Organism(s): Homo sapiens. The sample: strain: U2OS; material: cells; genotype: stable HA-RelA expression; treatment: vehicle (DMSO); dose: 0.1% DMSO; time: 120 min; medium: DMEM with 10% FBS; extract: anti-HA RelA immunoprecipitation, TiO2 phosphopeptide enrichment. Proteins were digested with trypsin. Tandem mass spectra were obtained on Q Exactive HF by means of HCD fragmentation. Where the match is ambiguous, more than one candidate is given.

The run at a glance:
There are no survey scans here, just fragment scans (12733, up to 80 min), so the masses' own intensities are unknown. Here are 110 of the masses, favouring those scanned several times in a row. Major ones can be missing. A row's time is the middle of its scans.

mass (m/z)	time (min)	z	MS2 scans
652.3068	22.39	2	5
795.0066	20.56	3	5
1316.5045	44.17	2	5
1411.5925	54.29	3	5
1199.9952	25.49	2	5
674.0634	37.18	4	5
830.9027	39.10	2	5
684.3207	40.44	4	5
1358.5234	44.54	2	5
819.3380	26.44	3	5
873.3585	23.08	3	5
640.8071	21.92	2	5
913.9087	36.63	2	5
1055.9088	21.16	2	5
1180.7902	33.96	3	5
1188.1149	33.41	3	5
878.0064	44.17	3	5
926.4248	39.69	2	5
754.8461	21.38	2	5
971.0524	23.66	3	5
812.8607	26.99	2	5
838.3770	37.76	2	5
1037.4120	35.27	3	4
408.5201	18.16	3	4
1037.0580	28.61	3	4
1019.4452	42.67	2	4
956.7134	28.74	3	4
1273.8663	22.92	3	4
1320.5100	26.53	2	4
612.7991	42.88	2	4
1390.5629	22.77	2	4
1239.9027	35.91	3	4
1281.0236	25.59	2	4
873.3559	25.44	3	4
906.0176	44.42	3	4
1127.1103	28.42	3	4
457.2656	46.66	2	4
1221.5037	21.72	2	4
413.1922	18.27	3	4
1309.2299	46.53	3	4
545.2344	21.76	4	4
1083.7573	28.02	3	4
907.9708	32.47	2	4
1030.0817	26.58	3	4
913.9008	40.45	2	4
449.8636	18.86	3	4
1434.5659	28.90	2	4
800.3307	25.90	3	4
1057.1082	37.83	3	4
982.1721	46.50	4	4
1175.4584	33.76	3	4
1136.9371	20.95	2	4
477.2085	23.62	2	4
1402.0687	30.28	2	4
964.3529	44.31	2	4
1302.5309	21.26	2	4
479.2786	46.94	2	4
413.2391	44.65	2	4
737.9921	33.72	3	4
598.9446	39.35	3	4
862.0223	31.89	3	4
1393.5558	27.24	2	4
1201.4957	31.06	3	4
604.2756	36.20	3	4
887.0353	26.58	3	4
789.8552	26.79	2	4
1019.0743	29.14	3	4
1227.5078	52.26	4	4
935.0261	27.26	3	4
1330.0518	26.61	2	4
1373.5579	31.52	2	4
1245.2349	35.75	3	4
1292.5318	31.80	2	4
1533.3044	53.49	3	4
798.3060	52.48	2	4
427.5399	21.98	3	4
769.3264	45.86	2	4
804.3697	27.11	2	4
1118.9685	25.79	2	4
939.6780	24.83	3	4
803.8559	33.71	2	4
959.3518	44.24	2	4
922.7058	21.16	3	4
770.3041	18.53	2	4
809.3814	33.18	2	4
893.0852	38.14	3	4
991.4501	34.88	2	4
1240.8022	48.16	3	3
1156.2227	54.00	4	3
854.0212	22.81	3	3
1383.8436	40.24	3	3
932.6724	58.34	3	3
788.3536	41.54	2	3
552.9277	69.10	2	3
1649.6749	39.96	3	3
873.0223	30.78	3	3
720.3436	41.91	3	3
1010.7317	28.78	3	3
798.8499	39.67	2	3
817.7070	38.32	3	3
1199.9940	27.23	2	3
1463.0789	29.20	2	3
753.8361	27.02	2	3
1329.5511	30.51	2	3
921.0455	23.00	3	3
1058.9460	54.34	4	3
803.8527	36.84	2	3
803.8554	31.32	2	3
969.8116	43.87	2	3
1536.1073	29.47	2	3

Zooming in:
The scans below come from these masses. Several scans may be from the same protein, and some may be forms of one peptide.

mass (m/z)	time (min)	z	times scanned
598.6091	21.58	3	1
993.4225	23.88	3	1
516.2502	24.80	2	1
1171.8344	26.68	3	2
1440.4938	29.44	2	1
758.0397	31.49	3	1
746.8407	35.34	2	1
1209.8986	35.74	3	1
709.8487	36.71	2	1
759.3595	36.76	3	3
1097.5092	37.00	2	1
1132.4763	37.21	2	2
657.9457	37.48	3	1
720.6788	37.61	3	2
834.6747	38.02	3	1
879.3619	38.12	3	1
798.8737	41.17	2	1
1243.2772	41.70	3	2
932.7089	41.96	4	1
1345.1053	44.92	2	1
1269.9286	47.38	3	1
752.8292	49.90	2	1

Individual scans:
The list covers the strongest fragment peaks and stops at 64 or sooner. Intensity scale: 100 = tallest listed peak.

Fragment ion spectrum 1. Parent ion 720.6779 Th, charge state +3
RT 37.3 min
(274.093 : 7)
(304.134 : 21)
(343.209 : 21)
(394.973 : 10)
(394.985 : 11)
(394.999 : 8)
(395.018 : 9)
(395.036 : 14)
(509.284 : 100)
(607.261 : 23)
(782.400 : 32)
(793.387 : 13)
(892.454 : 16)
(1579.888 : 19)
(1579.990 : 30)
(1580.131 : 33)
Marked peaks: 343.209 = y3 +PAR, 607.261 = y5 +PS(ph), 304.134 = y5^2, 793.387 = b8, 892.454 = b9 +V, 509.284 = y5-H3PO4, 782.400 = y7-H3PO4
Top hit: VDSPSHGLVTSSLC(cam)IPS(ph)PAR - 0.90
Protein: Death domain-associated protein 6 (DAXX, Q9UER7)

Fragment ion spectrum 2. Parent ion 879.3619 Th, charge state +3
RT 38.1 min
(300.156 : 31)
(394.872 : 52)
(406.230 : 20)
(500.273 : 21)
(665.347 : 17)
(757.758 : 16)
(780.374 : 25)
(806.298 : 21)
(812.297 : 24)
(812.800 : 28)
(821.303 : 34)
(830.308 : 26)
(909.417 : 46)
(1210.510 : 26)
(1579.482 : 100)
Marked peaks: 406.230 = y4, 665.347 = y7 +STA, 780.374 = y8 +D, 909.417 = y9 +E, 1210.510 = y12 +GDE, 300.156 = b3 +ALD, 500.273 = b5 +IS
Top hit: ALDISLSS(ph)GEEDEGDEEDSTAGTTK - 0.45; ALDISLS(ph)SGEEDEGDEEDSTAGTTK - 0.40; something else - 0.15
These differ only in where the modification sits.
Protein: pre-rRNA 2'-O-ribose RNA methyltransferase FTSJ3 (FTSJ3, Q8IY81)

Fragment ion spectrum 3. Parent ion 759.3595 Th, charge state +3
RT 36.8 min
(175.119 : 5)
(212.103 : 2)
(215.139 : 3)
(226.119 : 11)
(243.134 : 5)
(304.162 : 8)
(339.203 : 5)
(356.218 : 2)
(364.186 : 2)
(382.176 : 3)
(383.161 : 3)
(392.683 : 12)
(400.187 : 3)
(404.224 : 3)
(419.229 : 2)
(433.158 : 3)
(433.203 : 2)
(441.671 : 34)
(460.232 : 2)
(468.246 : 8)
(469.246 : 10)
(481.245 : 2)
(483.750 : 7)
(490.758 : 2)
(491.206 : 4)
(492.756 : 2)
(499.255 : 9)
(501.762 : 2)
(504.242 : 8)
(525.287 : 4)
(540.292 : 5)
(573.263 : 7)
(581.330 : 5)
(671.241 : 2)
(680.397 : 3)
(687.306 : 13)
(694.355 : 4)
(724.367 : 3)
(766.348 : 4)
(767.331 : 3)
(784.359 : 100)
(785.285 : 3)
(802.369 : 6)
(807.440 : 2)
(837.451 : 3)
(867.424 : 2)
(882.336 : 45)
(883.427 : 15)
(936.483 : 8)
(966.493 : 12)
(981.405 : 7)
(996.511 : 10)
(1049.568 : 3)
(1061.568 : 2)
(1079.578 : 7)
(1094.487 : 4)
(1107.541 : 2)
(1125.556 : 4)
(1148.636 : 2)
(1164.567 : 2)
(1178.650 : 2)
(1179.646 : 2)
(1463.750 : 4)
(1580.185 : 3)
Marked peaks: none made
Top hit: not identified

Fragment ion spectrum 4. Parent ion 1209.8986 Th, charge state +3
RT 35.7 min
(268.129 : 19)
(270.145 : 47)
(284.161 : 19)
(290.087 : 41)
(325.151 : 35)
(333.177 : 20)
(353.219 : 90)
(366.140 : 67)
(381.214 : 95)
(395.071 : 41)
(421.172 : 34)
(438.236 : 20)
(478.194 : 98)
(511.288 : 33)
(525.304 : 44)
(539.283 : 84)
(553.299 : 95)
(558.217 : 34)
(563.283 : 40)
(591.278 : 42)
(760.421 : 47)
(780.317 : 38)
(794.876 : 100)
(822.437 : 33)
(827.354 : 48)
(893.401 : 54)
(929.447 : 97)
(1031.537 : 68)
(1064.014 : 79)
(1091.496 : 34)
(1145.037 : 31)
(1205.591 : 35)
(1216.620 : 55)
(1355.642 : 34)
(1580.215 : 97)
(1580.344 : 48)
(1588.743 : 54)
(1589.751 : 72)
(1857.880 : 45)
Marked peaks: none made
Top hit: unidentified

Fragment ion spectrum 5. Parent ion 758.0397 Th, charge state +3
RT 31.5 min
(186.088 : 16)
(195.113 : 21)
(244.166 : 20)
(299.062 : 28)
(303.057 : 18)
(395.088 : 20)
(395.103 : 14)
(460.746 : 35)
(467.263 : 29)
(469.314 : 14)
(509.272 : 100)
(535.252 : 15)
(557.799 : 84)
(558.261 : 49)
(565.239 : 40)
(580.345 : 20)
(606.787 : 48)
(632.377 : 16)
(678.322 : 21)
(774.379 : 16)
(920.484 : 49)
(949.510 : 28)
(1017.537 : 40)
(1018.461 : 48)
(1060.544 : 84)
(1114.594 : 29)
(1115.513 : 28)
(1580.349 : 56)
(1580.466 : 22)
Marked peaks: 244.166 = y2 +PK, 565.239 = y5 +PGS(ph), 678.322 = y6 +L, 1018.461 = y9 +PQD, 1115.513 = y10 +P, 558.261 = y10^2, 606.787 = y11^2 +P, 469.314 = b4, 632.377 = b5 +Y, 1060.544 = b10, 467.263 = y5-H3PO4, 580.345 = y6-H3PO4, 920.484 = y9-H3PO4, 460.746 = y9-H3PO4^2, 1017.537 = y10-H3PO4, 509.272 = y10-H3PO4^2, 1114.594 = y11-H3PO4, 557.799 = y11-H3PO4^2, 186.088 = internal GQ, 195.113 = internal PP, 535.252 = internal PPPQD
Top hit: KLQVYEGGGQPPPQDLPGS(ph)PK - 0.90
Protein: Kinesin-like protein KIF18B (KIF18B, Q86Y91)

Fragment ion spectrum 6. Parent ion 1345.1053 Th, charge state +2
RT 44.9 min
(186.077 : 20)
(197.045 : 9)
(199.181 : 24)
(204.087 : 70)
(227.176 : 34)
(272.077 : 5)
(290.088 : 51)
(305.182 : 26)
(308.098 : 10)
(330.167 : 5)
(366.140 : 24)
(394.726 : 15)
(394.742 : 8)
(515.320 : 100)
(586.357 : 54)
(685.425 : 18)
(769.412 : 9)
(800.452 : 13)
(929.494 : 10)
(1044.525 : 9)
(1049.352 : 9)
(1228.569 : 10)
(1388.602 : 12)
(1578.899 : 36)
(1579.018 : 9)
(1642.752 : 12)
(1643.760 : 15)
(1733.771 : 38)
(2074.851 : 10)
Marked peaks: 305.182 = y3 +SAK, 515.320 = y5 +PL, 586.357 = y6 +A, 685.425 = y7 +V, 800.452 = y8 +D, 929.494 = y9 +E, 1044.525 = y10 +D, 227.176 = b2 +LI, 1228.569 = y12-H3PO4, 1388.602 = y13-H3PO4, 1733.771 = y16-H3PO4, 769.412 = b8-H2O, 199.181 = a2, 330.167 = internal LTD
Top hit: LILTDSGSAPTFC(cam)S(ph)DDEDVAPLSAK - 0.85; something else - 0.15
Protein: Protein FAM193A (FAM193A, P78312)

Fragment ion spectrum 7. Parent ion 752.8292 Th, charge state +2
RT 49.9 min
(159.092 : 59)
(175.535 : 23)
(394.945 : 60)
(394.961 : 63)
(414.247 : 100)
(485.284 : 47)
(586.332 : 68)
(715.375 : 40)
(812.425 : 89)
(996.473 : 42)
Marked peaks: 414.247 = y4, 485.284 = y5 +A, 586.332 = y6 +T, 715.375 = y7 +E, 812.425 = y8 +P, 996.473 = y10-H3PO4, 159.092 = immonium W
Top hit: (pyro)-QLWDS(ph)PETAPAAR - 0.99
Protein: FH1/FH2 domain-containing protein 1 (FHOD1, Q9Y613)

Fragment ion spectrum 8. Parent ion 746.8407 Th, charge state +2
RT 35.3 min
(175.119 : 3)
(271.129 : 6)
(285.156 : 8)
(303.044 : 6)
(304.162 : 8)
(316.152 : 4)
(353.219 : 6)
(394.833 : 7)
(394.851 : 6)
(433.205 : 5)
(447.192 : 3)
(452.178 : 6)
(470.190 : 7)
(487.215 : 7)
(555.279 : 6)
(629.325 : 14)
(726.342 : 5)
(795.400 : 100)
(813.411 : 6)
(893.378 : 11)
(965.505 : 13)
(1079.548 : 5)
Marked peaks: 175.119 = y1 +R, 304.162 = y2 +E, 433.205 = y3 +E, 629.325 = y5 +PV, 893.378 = y7 +PS(ph), 447.192 = y7^2, 316.152 = b3 +SDL, 487.215 = b5 +NG, 795.400 = y7-H3PO4, 965.505 = y9-H3PO4, 1079.548 = y10-H3PO4, 470.190 = b5-NH3, 285.156 = internal LNG
Top hit: SDLNGLPS(ph)PVEER - 0.99
Protein: Histone-lysine N-methyltransferase SETD5 (SETD5, Q9C0A6)

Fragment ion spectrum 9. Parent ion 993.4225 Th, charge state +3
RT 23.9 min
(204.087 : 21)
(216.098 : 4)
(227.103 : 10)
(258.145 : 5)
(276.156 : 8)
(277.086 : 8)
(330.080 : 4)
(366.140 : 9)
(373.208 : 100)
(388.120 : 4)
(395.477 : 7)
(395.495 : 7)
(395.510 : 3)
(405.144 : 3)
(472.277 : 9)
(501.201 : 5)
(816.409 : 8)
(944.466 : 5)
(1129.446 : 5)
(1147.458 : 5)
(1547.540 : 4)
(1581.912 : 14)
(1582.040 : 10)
Marked peaks: 276.156 = y2 +EK, 373.208 = y3 +P, 472.277 = y4 +V, 816.409 = y7 +SQE, 944.466 = y8 +Q, 1147.458 = b9, 258.145 = y2-H2O, 501.201 = b4-H2O, 1129.446 = b9-H2O, 216.098 = internal QS, 227.103 = internal PE, 277.086 = internal EM(ox), 405.144 = internal M(ox)EQ
Top hit: ELEM(ox)EQQNEASEENNDQQSQEVPEK - 0.90
Protein: Histone-lysine N-methyltransferase SETD5 (SETD5, Q9C0A6)

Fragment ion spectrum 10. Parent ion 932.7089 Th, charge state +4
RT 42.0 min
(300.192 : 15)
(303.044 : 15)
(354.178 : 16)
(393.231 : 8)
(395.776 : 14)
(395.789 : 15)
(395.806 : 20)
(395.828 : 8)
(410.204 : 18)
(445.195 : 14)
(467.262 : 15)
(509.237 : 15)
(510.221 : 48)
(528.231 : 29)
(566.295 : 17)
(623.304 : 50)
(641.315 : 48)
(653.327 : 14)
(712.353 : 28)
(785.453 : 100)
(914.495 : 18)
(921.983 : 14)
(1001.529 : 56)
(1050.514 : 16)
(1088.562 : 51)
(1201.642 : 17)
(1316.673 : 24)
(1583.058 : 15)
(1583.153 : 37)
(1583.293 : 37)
Marked peaks: 785.453 = y7, 393.231 = y7^2, 914.495 = y8 +E, 1001.529 = y9 +S, 1088.562 = y10 +S, 1201.642 = y11 +L, 1316.673 = y12 +D, 300.192 = b3 +LVS, 354.178 = internal PQQ, 410.204 = internal PSPQ, 445.195 = internal SELD, 467.262 = internal PQQL, 641.315 = internal PVSELD
Top hit: LVSPPASAAASS(ph)PSSSPSPQPVSELDLSSEPQQLTAK - 0.15; LVSPPASAAASSPSSS(ph)PSPQPVSELDLSSEPQQLTAK - 0.15; LVSPPASAAASSPSSSPS(ph)PQPVSELDLSSEPQQLTAK - 0.10; something else - 0.60
These differ only in where the modification sits.
Protein: Isoform 2 of Protein LSM14 homolog B (LSM14B, Q9BX40-2) (or a close relative), if the peptide is right

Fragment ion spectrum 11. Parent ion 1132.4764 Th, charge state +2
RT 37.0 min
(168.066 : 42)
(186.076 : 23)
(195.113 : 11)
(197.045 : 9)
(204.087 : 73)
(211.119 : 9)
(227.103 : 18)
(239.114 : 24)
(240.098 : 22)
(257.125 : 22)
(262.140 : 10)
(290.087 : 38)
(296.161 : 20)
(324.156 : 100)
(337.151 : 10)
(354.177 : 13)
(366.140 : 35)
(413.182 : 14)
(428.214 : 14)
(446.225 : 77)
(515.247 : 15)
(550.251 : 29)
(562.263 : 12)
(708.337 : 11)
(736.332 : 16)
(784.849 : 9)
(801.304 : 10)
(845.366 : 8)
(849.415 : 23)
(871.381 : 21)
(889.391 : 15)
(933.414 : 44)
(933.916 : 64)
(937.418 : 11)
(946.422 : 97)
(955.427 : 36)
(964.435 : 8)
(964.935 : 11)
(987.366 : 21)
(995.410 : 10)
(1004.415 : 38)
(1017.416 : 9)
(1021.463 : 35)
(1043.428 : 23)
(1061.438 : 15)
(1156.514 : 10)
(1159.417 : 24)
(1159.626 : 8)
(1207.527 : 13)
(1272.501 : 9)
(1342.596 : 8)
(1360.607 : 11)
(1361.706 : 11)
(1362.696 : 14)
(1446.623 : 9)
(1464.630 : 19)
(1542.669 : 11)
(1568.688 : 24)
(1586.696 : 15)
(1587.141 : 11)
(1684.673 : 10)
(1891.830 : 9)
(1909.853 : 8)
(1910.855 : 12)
Marked peaks: 262.140 = y2 +DK, 446.225 = y4 +PS, 801.304 = y7 +STS(ph), 987.366 = y9 +GE, 1159.417 = y11 +GD, 1272.501 = y12 +I, 1684.673 = y15 +PEW, 1004.415 = y18^2 +PPE, 257.125 = b2 +QQ, 354.177 = b3 +P, 428.214 = y4-H2O, 515.247 = y5-H3PO4, 889.391 = y9-H3PO4, 1061.438 = y11-H3PO4, 1360.607 = y13-H3PO4, 1586.696 = y15-H3PO4, 1909.853 = y18-H3PO4, 955.427 = y18-H3PO4^2, 995.410 = y18-H2O^2, 239.114 = b2-H2O, 240.098 = b2-NH3, 337.151 = b3-NH3, 562.263 = b5-H2O, 1446.623 = b13-NH3, 324.156 = internal PPE, 413.182 = internal PEW, 550.251 = internal PPEPE, 736.332 = internal PPEPEW, 1910.855 = y18-H3PO4+i
Top hit: QQPPEPEWIGDGESTS(ph)PSDK - 0.95
Protein: ATP-binding cassette sub-family F member 1 (ABCF1, Q8NE71)

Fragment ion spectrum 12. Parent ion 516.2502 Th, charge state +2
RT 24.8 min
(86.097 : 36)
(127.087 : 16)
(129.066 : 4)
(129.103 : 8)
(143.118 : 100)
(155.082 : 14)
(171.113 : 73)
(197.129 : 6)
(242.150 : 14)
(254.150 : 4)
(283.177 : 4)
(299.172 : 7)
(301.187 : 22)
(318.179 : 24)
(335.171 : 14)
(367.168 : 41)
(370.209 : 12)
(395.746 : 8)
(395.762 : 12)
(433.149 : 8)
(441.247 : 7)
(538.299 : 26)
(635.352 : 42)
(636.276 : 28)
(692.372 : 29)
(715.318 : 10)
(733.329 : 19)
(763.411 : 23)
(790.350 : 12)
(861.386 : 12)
Marked peaks: 301.187 = y3 +PGK, 636.276 = y6 +PAS(ph), 733.329 = y7 +P, 367.168 = y7^2, 790.350 = y8 +G, 861.386 = y9 +A, 171.113 = b2 +GL, 242.150 = b3 +A, 299.172 = b4 +G, 129.103 = y1-H2O, 283.177 = y3-H2O, 370.209 = y4-H3PO4, 441.247 = y5-H3PO4, 538.299 = y6-H3PO4, 635.352 = y7-H3PO4, 715.318 = y7-H2O, 318.179 = y7-H3PO4^2, 692.372 = y8-H3PO4, 763.411 = y9-H3PO4, 143.118 = a2, 127.087 = internal GP-CO, 129.066 = internal AG, 155.082 = internal GP, 433.149 = internal PPAS(ph), 86.097 = immonium L/I
Top hit: GLAGPPAS(ph)PGK - 0.99
Protein: NHS-like protein 3 (NHSL3, Q9P206)

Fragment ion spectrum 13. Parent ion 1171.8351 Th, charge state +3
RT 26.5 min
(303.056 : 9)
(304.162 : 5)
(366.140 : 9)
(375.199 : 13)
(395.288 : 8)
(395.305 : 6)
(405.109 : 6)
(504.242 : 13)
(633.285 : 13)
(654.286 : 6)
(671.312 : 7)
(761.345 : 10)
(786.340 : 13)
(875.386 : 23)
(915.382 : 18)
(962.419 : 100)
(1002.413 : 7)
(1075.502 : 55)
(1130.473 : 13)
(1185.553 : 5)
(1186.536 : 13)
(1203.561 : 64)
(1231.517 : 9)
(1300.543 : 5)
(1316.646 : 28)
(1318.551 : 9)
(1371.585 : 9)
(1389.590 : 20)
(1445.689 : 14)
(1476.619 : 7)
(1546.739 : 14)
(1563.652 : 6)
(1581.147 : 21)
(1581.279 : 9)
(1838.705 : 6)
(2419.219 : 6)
Marked peaks: 304.162 = y2 +ER, 375.199 = y3 +A, 504.242 = y4 +E, 633.285 = y5 +E, 761.345 = y6 +Q, 875.386 = y7 +N, 962.419 = y8 +S, 1075.502 = y9 +I, 1203.561 = y10 +Q, 1316.646 = y11 +I, 1445.689 = y12 +E, 1546.739 = y13 +T, 671.312 = b6, 786.340 = b7 +D, 915.382 = b8 +E, 1002.413 = b9 +S, 1130.473 = b10 +Q, 1231.517 = b11 +T, 1318.551 = b12 +S, 1389.590 = b13 +A, 1476.619 = b14 +S, 1563.652 = b15 +S, 1838.705 = b17 +C(cam)D, 1185.553 = y10-H2O, 1186.536 = y10-NH3, 654.286 = b6-NH3, 1300.543 = b12-H2O, 1371.585 = b13-H2O, 405.109 = internal C(cam)DE
Top hit: KGNENQDESQTSASSC(cam)DETEIQISNQEEAER - 0.99
Protein: Nucleolar and spindle-associated protein 1 (NUSAP1, Q9BXS6)

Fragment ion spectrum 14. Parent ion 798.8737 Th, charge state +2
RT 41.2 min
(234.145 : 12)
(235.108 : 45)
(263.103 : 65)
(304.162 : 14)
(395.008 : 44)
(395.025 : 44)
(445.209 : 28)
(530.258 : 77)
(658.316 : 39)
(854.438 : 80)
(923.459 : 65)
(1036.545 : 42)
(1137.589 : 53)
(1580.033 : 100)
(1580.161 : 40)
Marked peaks: 304.162 = y2 +ER, 530.258 = y4 +PE, 658.316 = y5 +Q, 854.438 = y7 +PV, 263.103 = b2 +DF, 923.459 = y8-H3PO4, 1036.545 = y9-H3PO4, 1137.589 = y10-H3PO4, 445.209 = b4-H2O, 235.108 = a2
Top hit: DFVTIS(ph)PVQPEER - 0.99
Protein: ATP-dependent DNA helicase PIF1 (PIF1, Q9H611)

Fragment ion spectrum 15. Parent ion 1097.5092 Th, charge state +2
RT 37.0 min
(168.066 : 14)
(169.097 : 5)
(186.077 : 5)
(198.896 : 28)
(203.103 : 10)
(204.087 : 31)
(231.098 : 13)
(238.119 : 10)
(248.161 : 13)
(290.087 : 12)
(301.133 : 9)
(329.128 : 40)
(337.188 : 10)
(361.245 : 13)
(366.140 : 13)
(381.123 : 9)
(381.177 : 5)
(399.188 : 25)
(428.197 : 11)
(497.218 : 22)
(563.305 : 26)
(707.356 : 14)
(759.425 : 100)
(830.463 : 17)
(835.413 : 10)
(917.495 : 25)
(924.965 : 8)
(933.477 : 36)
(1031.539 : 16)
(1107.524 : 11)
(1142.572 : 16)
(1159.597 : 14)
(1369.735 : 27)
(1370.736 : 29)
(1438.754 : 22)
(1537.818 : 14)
Marked peaks: 248.161 = y2 +TK, 361.245 = y3 +L, 563.305 = y5 +SD, 759.425 = y7 +PV, 830.463 = y8 +A, 917.495 = y9 +S, 1031.539 = y10 +N, 1159.597 = y11 +Q, 1369.735 = y13 +PI, 231.098 = b2 +TE, 399.188 = b4 +PA, 1142.572 = y11-NH3, 1438.754 = y14-H3PO4, 1537.818 = y15-H3PO4, 933.477 = y18-H3PO4^2, 381.177 = b4-H2O, 203.103 = a2, 169.097 = internal PA, 329.128 = internal PAC(cam), 428.197 = internal PAC(cam)V, 1370.736 = y13+i
Top hit: TEPAC(cam)VS(ph)PIQNSAPVSDLTK - 0.99
Protein: Zinc finger protein basonuclin-2 (BNC2, Q6ZN30)

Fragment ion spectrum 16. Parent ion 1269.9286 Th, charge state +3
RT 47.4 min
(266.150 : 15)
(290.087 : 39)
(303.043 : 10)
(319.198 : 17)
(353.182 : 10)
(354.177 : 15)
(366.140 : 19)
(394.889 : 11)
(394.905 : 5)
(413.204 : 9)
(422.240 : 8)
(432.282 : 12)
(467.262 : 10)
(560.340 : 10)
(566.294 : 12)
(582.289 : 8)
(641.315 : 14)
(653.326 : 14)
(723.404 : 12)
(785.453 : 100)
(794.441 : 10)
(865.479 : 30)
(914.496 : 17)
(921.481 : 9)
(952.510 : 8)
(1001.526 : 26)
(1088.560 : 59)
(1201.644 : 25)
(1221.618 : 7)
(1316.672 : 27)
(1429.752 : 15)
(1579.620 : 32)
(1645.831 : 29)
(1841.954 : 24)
Marked peaks: 319.198 = y3 +TAK, 432.282 = y4 +L, 560.340 = y5 +Q, 785.453 = y7 +PQ, 914.496 = y8 +E, 1001.526 = y9 +S, 1088.560 = y10 +S, 1201.644 = y11 +L, 1316.672 = y12 +D, 1429.752 = y13 +L, 1645.831 = y15 +SE, 1841.954 = y17 +PV, 921.481 = y17^2, 723.404 = b8, 794.441 = b9 +A, 865.479 = b10 +A, 952.510 = b11 +S, 266.150 = internal PPA, 353.182 = internal SPPA, 354.177 = internal PQQ, 413.204 = internal PVSE, 422.240 = internal PQPV, 467.262 = internal PQQL, 641.315 = internal PVSELD
Top hit: LVSPPASAAASSPSSS(ph)PS(ph)PQPVSELDLSSEPQQLTAK - 0.25; LVSPPASAAASS(ph)PSSSPS(ph)PQPVSELDLSSEPQQLTAK - 0.15; LVSPPASAAASS(ph)PSSS(ph)PSPQPVSELDLSSEPQQLTAK - 0.15; LVSPPASAAASSPSS(ph)SPS(ph)PQPVSELDLSSEPQQLTAK - 0.05; something else - 0.40
These differ only in where the modification sits.
Protein: Isoform 2 of Protein LSM14 homolog B (LSM14B, Q9BX40-2) (or a close relative), if the peptide is right

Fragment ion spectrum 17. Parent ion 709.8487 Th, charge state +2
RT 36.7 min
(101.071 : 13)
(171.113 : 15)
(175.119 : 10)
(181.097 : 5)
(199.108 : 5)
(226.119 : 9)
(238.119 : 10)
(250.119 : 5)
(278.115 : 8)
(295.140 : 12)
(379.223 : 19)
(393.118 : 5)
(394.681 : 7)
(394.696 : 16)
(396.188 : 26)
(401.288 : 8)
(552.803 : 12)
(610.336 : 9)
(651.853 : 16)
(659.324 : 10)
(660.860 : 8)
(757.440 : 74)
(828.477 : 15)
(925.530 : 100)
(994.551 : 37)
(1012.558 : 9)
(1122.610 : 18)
Marked peaks: 175.119 = y1 +R, 401.288 = y3 +LL, 757.440 = y6 +PC(cam)V, 379.223 = y6^2, 828.477 = y7 +A, 925.530 = y8 +P, 659.324 = y11^2 +PQS(ph), 199.108 = b2 +TP, 994.551 = y9-H3PO4, 1122.610 = y10-H3PO4, 610.336 = y11-H3PO4^2, 181.097 = b2-H2O, 396.188 = b4-H3PO4, 171.113 = a2, 660.860 = precursor-H3PO4^2, 226.119 = internal PQ, 393.118 = internal PQS(ph), 101.071 = immonium Q
Top hit: TPQS(ph)PAPC(cam)VLLR - 0.99
Protein: FH1/FH2 domain-containing protein 1 (FHOD1, Q9Y613)

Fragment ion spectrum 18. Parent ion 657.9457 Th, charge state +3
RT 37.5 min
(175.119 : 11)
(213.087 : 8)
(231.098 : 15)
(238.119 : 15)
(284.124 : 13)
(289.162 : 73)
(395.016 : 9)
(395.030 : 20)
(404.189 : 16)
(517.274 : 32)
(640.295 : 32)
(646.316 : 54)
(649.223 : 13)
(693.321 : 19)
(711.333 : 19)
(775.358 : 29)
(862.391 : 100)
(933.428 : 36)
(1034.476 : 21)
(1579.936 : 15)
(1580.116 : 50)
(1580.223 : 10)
Marked peaks: 175.119 = y1 +R, 289.162 = y2 +N, 404.189 = y3 +D, 517.274 = y4 +L, 646.316 = y5 +E, 775.358 = y6 +E, 862.391 = y7 +S, 933.428 = y8 +A, 1034.476 = y9 +T, 231.098 = b2 +TE, 213.087 = b2-H2O, 649.223 = b6-H2O, 640.295 = b7-H3PO4, 711.333 = b8-H3PO4
Top hit: TES(ph)PATAAETASEELDNR - 0.90
Protein: Structural maintenance of chromosomes protein 4 (SMC4, Q9NTJ3)

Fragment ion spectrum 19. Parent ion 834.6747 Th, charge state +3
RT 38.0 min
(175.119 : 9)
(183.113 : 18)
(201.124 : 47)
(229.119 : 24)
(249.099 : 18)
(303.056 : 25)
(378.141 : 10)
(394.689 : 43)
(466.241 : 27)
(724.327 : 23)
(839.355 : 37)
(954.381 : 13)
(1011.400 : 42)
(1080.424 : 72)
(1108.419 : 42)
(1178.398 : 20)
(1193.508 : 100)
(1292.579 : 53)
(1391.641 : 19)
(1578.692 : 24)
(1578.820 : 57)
Marked peaks: 175.119 = y1 +R, 466.241 = y3 +YQ, 724.327 = y5 +EE, 839.355 = y6 +D, 954.381 = y7 +D, 1011.400 = y8 +G, 1178.398 = y9 +S(ph), 229.119 = b2 +EV, 1080.424 = y9-H3PO4, 1292.579 = y11-H3PO4, 1391.641 = y12-H3PO4, 1193.508 = b11-H2O, 201.124 = a2
Top hit: EVFSSC(cam)SSEVVLS(ph)GDDEEYQR - 0.99
Protein: Neuroblast differentiation-associated protein AHNAK (AHNAK, Q09666)

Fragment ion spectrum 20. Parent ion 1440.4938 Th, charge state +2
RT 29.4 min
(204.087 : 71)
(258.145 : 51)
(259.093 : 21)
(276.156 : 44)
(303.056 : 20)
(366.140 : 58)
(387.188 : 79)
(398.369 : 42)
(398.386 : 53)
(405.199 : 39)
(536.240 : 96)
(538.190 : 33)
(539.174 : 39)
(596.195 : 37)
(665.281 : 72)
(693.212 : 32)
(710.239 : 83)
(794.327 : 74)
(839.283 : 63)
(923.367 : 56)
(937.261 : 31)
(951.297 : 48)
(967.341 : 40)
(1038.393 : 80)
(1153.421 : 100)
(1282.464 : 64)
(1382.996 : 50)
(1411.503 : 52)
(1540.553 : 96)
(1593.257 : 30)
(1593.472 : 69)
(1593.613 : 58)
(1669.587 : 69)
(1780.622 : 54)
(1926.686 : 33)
Marked peaks: 276.156 = y2 +EK, 405.199 = y3 +E, 536.240 = y4 +M, 665.281 = y5 +E, 794.327 = y6 +E, 923.367 = y7 +E, 1038.393 = y8 +D, 1153.421 = y9 +D, 1282.464 = y10 +E, 1411.503 = y11 +E, 1540.553 = y12 +E, 1669.587 = y13 +E, 1926.686 = y15 +EQ, 258.145 = y2-H2O, 387.188 = y3-H2O, 1780.622 = y14-NH3, 937.261 = b8-NH3, 259.093 = internal EE
Top hit: QDNDT(ph)GNEEQEEEEDDEEEMEEK - 0.99
Protein: Probable ATP-dependent RNA helicase DDX10 (DDX10, Q13206)

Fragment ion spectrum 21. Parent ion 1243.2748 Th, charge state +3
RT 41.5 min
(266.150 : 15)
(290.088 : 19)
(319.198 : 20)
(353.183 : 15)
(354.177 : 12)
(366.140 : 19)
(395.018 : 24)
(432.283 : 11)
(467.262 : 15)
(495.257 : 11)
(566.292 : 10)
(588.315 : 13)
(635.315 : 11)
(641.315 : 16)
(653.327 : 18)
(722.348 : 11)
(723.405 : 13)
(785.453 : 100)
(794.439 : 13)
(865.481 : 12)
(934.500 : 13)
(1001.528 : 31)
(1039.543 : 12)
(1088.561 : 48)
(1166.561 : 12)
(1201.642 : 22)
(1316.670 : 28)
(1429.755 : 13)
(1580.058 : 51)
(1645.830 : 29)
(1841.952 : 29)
Marked peaks: 319.198 = y3 +TAK, 432.283 = y4 +L, 785.453 = y7 +PQQ, 1001.528 = y9 +SE, 1088.561 = y10 +S, 1201.642 = y11 +L, 1316.670 = y12 +D, 1429.755 = y13 +L, 1645.830 = y15 +SE, 1841.952 = y17 +PV, 723.405 = b8, 794.439 = b9 +A, 865.481 = b10 +A, 1039.543 = b12 +SS, 934.500 = b11-H2O, 266.150 = internal PPA, 353.183 = internal SPPA, 354.177 = internal PQQ, 467.262 = internal PQQL, 495.257 = internal PPASAA, 641.315 = internal PVSELD
Top hit: LVSPPASAAASSPSSSPS(ph)PQPVSELDLSSEPQQLTAK - 0.35; LVSPPASAAASSPSSS(ph)PSPQPVSELDLSSEPQQLTAK - 0.35; LVSPPASAAASSPSS(ph)SPSPQPVSELDLSSEPQQLTAK - 0.10; LVSPPASAAASSPS(ph)SSPSPQPVSELDLSSEPQQLTAK - 0.05
These differ only in where the modification sits.
Protein: Isoform 2 of Protein LSM14 homolog B (LSM14B, Q9BX40-2) (or a close relative)

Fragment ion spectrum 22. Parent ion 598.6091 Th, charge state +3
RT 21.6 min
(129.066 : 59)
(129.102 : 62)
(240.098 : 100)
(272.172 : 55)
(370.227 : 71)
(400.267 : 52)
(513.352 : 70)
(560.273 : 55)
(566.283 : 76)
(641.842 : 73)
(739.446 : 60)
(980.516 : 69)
Marked peaks: 272.172 = y2 +PR, 400.267 = y3 +K, 513.352 = y4 +L, 739.446 = y6 +PE, 370.227 = y6^2, 240.098 = b2 +(pyro)-QQ, 980.516 = y9-H3PO4, 641.842 = y12-H3PO4^2
Top hit: (pyro)-QQSSSSKGDS(ph)PELKPR - 0.85; something else - 0.15
Protein: Disabled homolog 2-interacting protein (DAB2IP, Q5VWQ8)

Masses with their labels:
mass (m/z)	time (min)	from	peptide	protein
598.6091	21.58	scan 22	(pyro)-QQSSSSKGDS(ph)PELKPR	DAB2IP
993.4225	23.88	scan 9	ELEM(ox)EQQNEASEENNDQQSQEVPEK	SETD5
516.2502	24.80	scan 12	GLAGPPAS(ph)PGK	NHSL3
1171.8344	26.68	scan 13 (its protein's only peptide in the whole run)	KGNENQDESQTSASSC(cam)DETEIQISNQEEAER	NUSAP1 (rests on one peptide)
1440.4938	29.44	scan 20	QDNDT(ph)GNEEQEEEEDDEEEMEEK	DDX10
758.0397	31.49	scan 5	KLQVYEGGGQPPPQDLPGS(ph)PK	KIF18B
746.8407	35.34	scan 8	SDLNGLPS(ph)PVEER	SETD5
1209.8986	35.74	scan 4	unknown	-
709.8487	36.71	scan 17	TPQS(ph)PAPC(cam)VLLR	FHOD1
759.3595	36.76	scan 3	unknown	-
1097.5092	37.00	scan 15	TEPAC(cam)VS(ph)PIQNSAPVSDLTK	BNC2
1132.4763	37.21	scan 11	QQPPEPEWIGDGESTS(ph)PSDK	ABCF1
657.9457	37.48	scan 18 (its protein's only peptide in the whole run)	TES(ph)PATAAETASEELDNR	SMC4 (rests on one peptide)
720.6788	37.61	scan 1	VDSPSHGLVTSSLC(cam)IPS(ph)PAR	DAXX
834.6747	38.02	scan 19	EVFSSC(cam)SSEVVLS(ph)GDDEEYQR	AHNAK
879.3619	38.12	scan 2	ALDISLSS(ph)GEEDEGDEEDSTAGTTK (site uncertain)	FTSJ3
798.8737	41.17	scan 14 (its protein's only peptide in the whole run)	DFVTIS(ph)PVQPEER	PIF1 (rests on one peptide)
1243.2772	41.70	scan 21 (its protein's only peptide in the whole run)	LVSPPASAAASSPSSSPS(ph)PQPVSELDLSSEPQQLTAK (site uncertain)	LSM14B (or a close relative) (rests on one peptide)
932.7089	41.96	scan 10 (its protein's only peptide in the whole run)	LVSPPASAAASS(ph)PSSSPSPQPVSELDLSSEPQQLTAK (only a guess)	LSM14B (or a close relative), if the peptide is right (rests on one peptide)
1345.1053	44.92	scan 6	LILTDSGSAPTFC(cam)S(ph)DDEDVAPLSAK	FAM193A
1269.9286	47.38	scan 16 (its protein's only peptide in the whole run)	LVSPPASAAASSPSSS(ph)PS(ph)PQPVSELDLSSEPQQLTAK (only a guess)	LSM14B (or a close relative), if the peptide is right (rests on one peptide)
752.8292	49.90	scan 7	(pyro)-QLWDS(ph)PETAPAAR	FHOD1

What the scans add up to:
- Scans 7 and 17: 2 peptides of FH1/FH2 domain-containing protein 1 (FHOD1, Q9Y613). These scans cover residues 482-506 of its 1164 residues.
- Scans 8 and 9: 2 peptides of Histone-lysine N-methyltransferase SETD5 (SETD5, Q9C0A6). These scans cover residues 65-77 and 448-472 of its 1442 residues.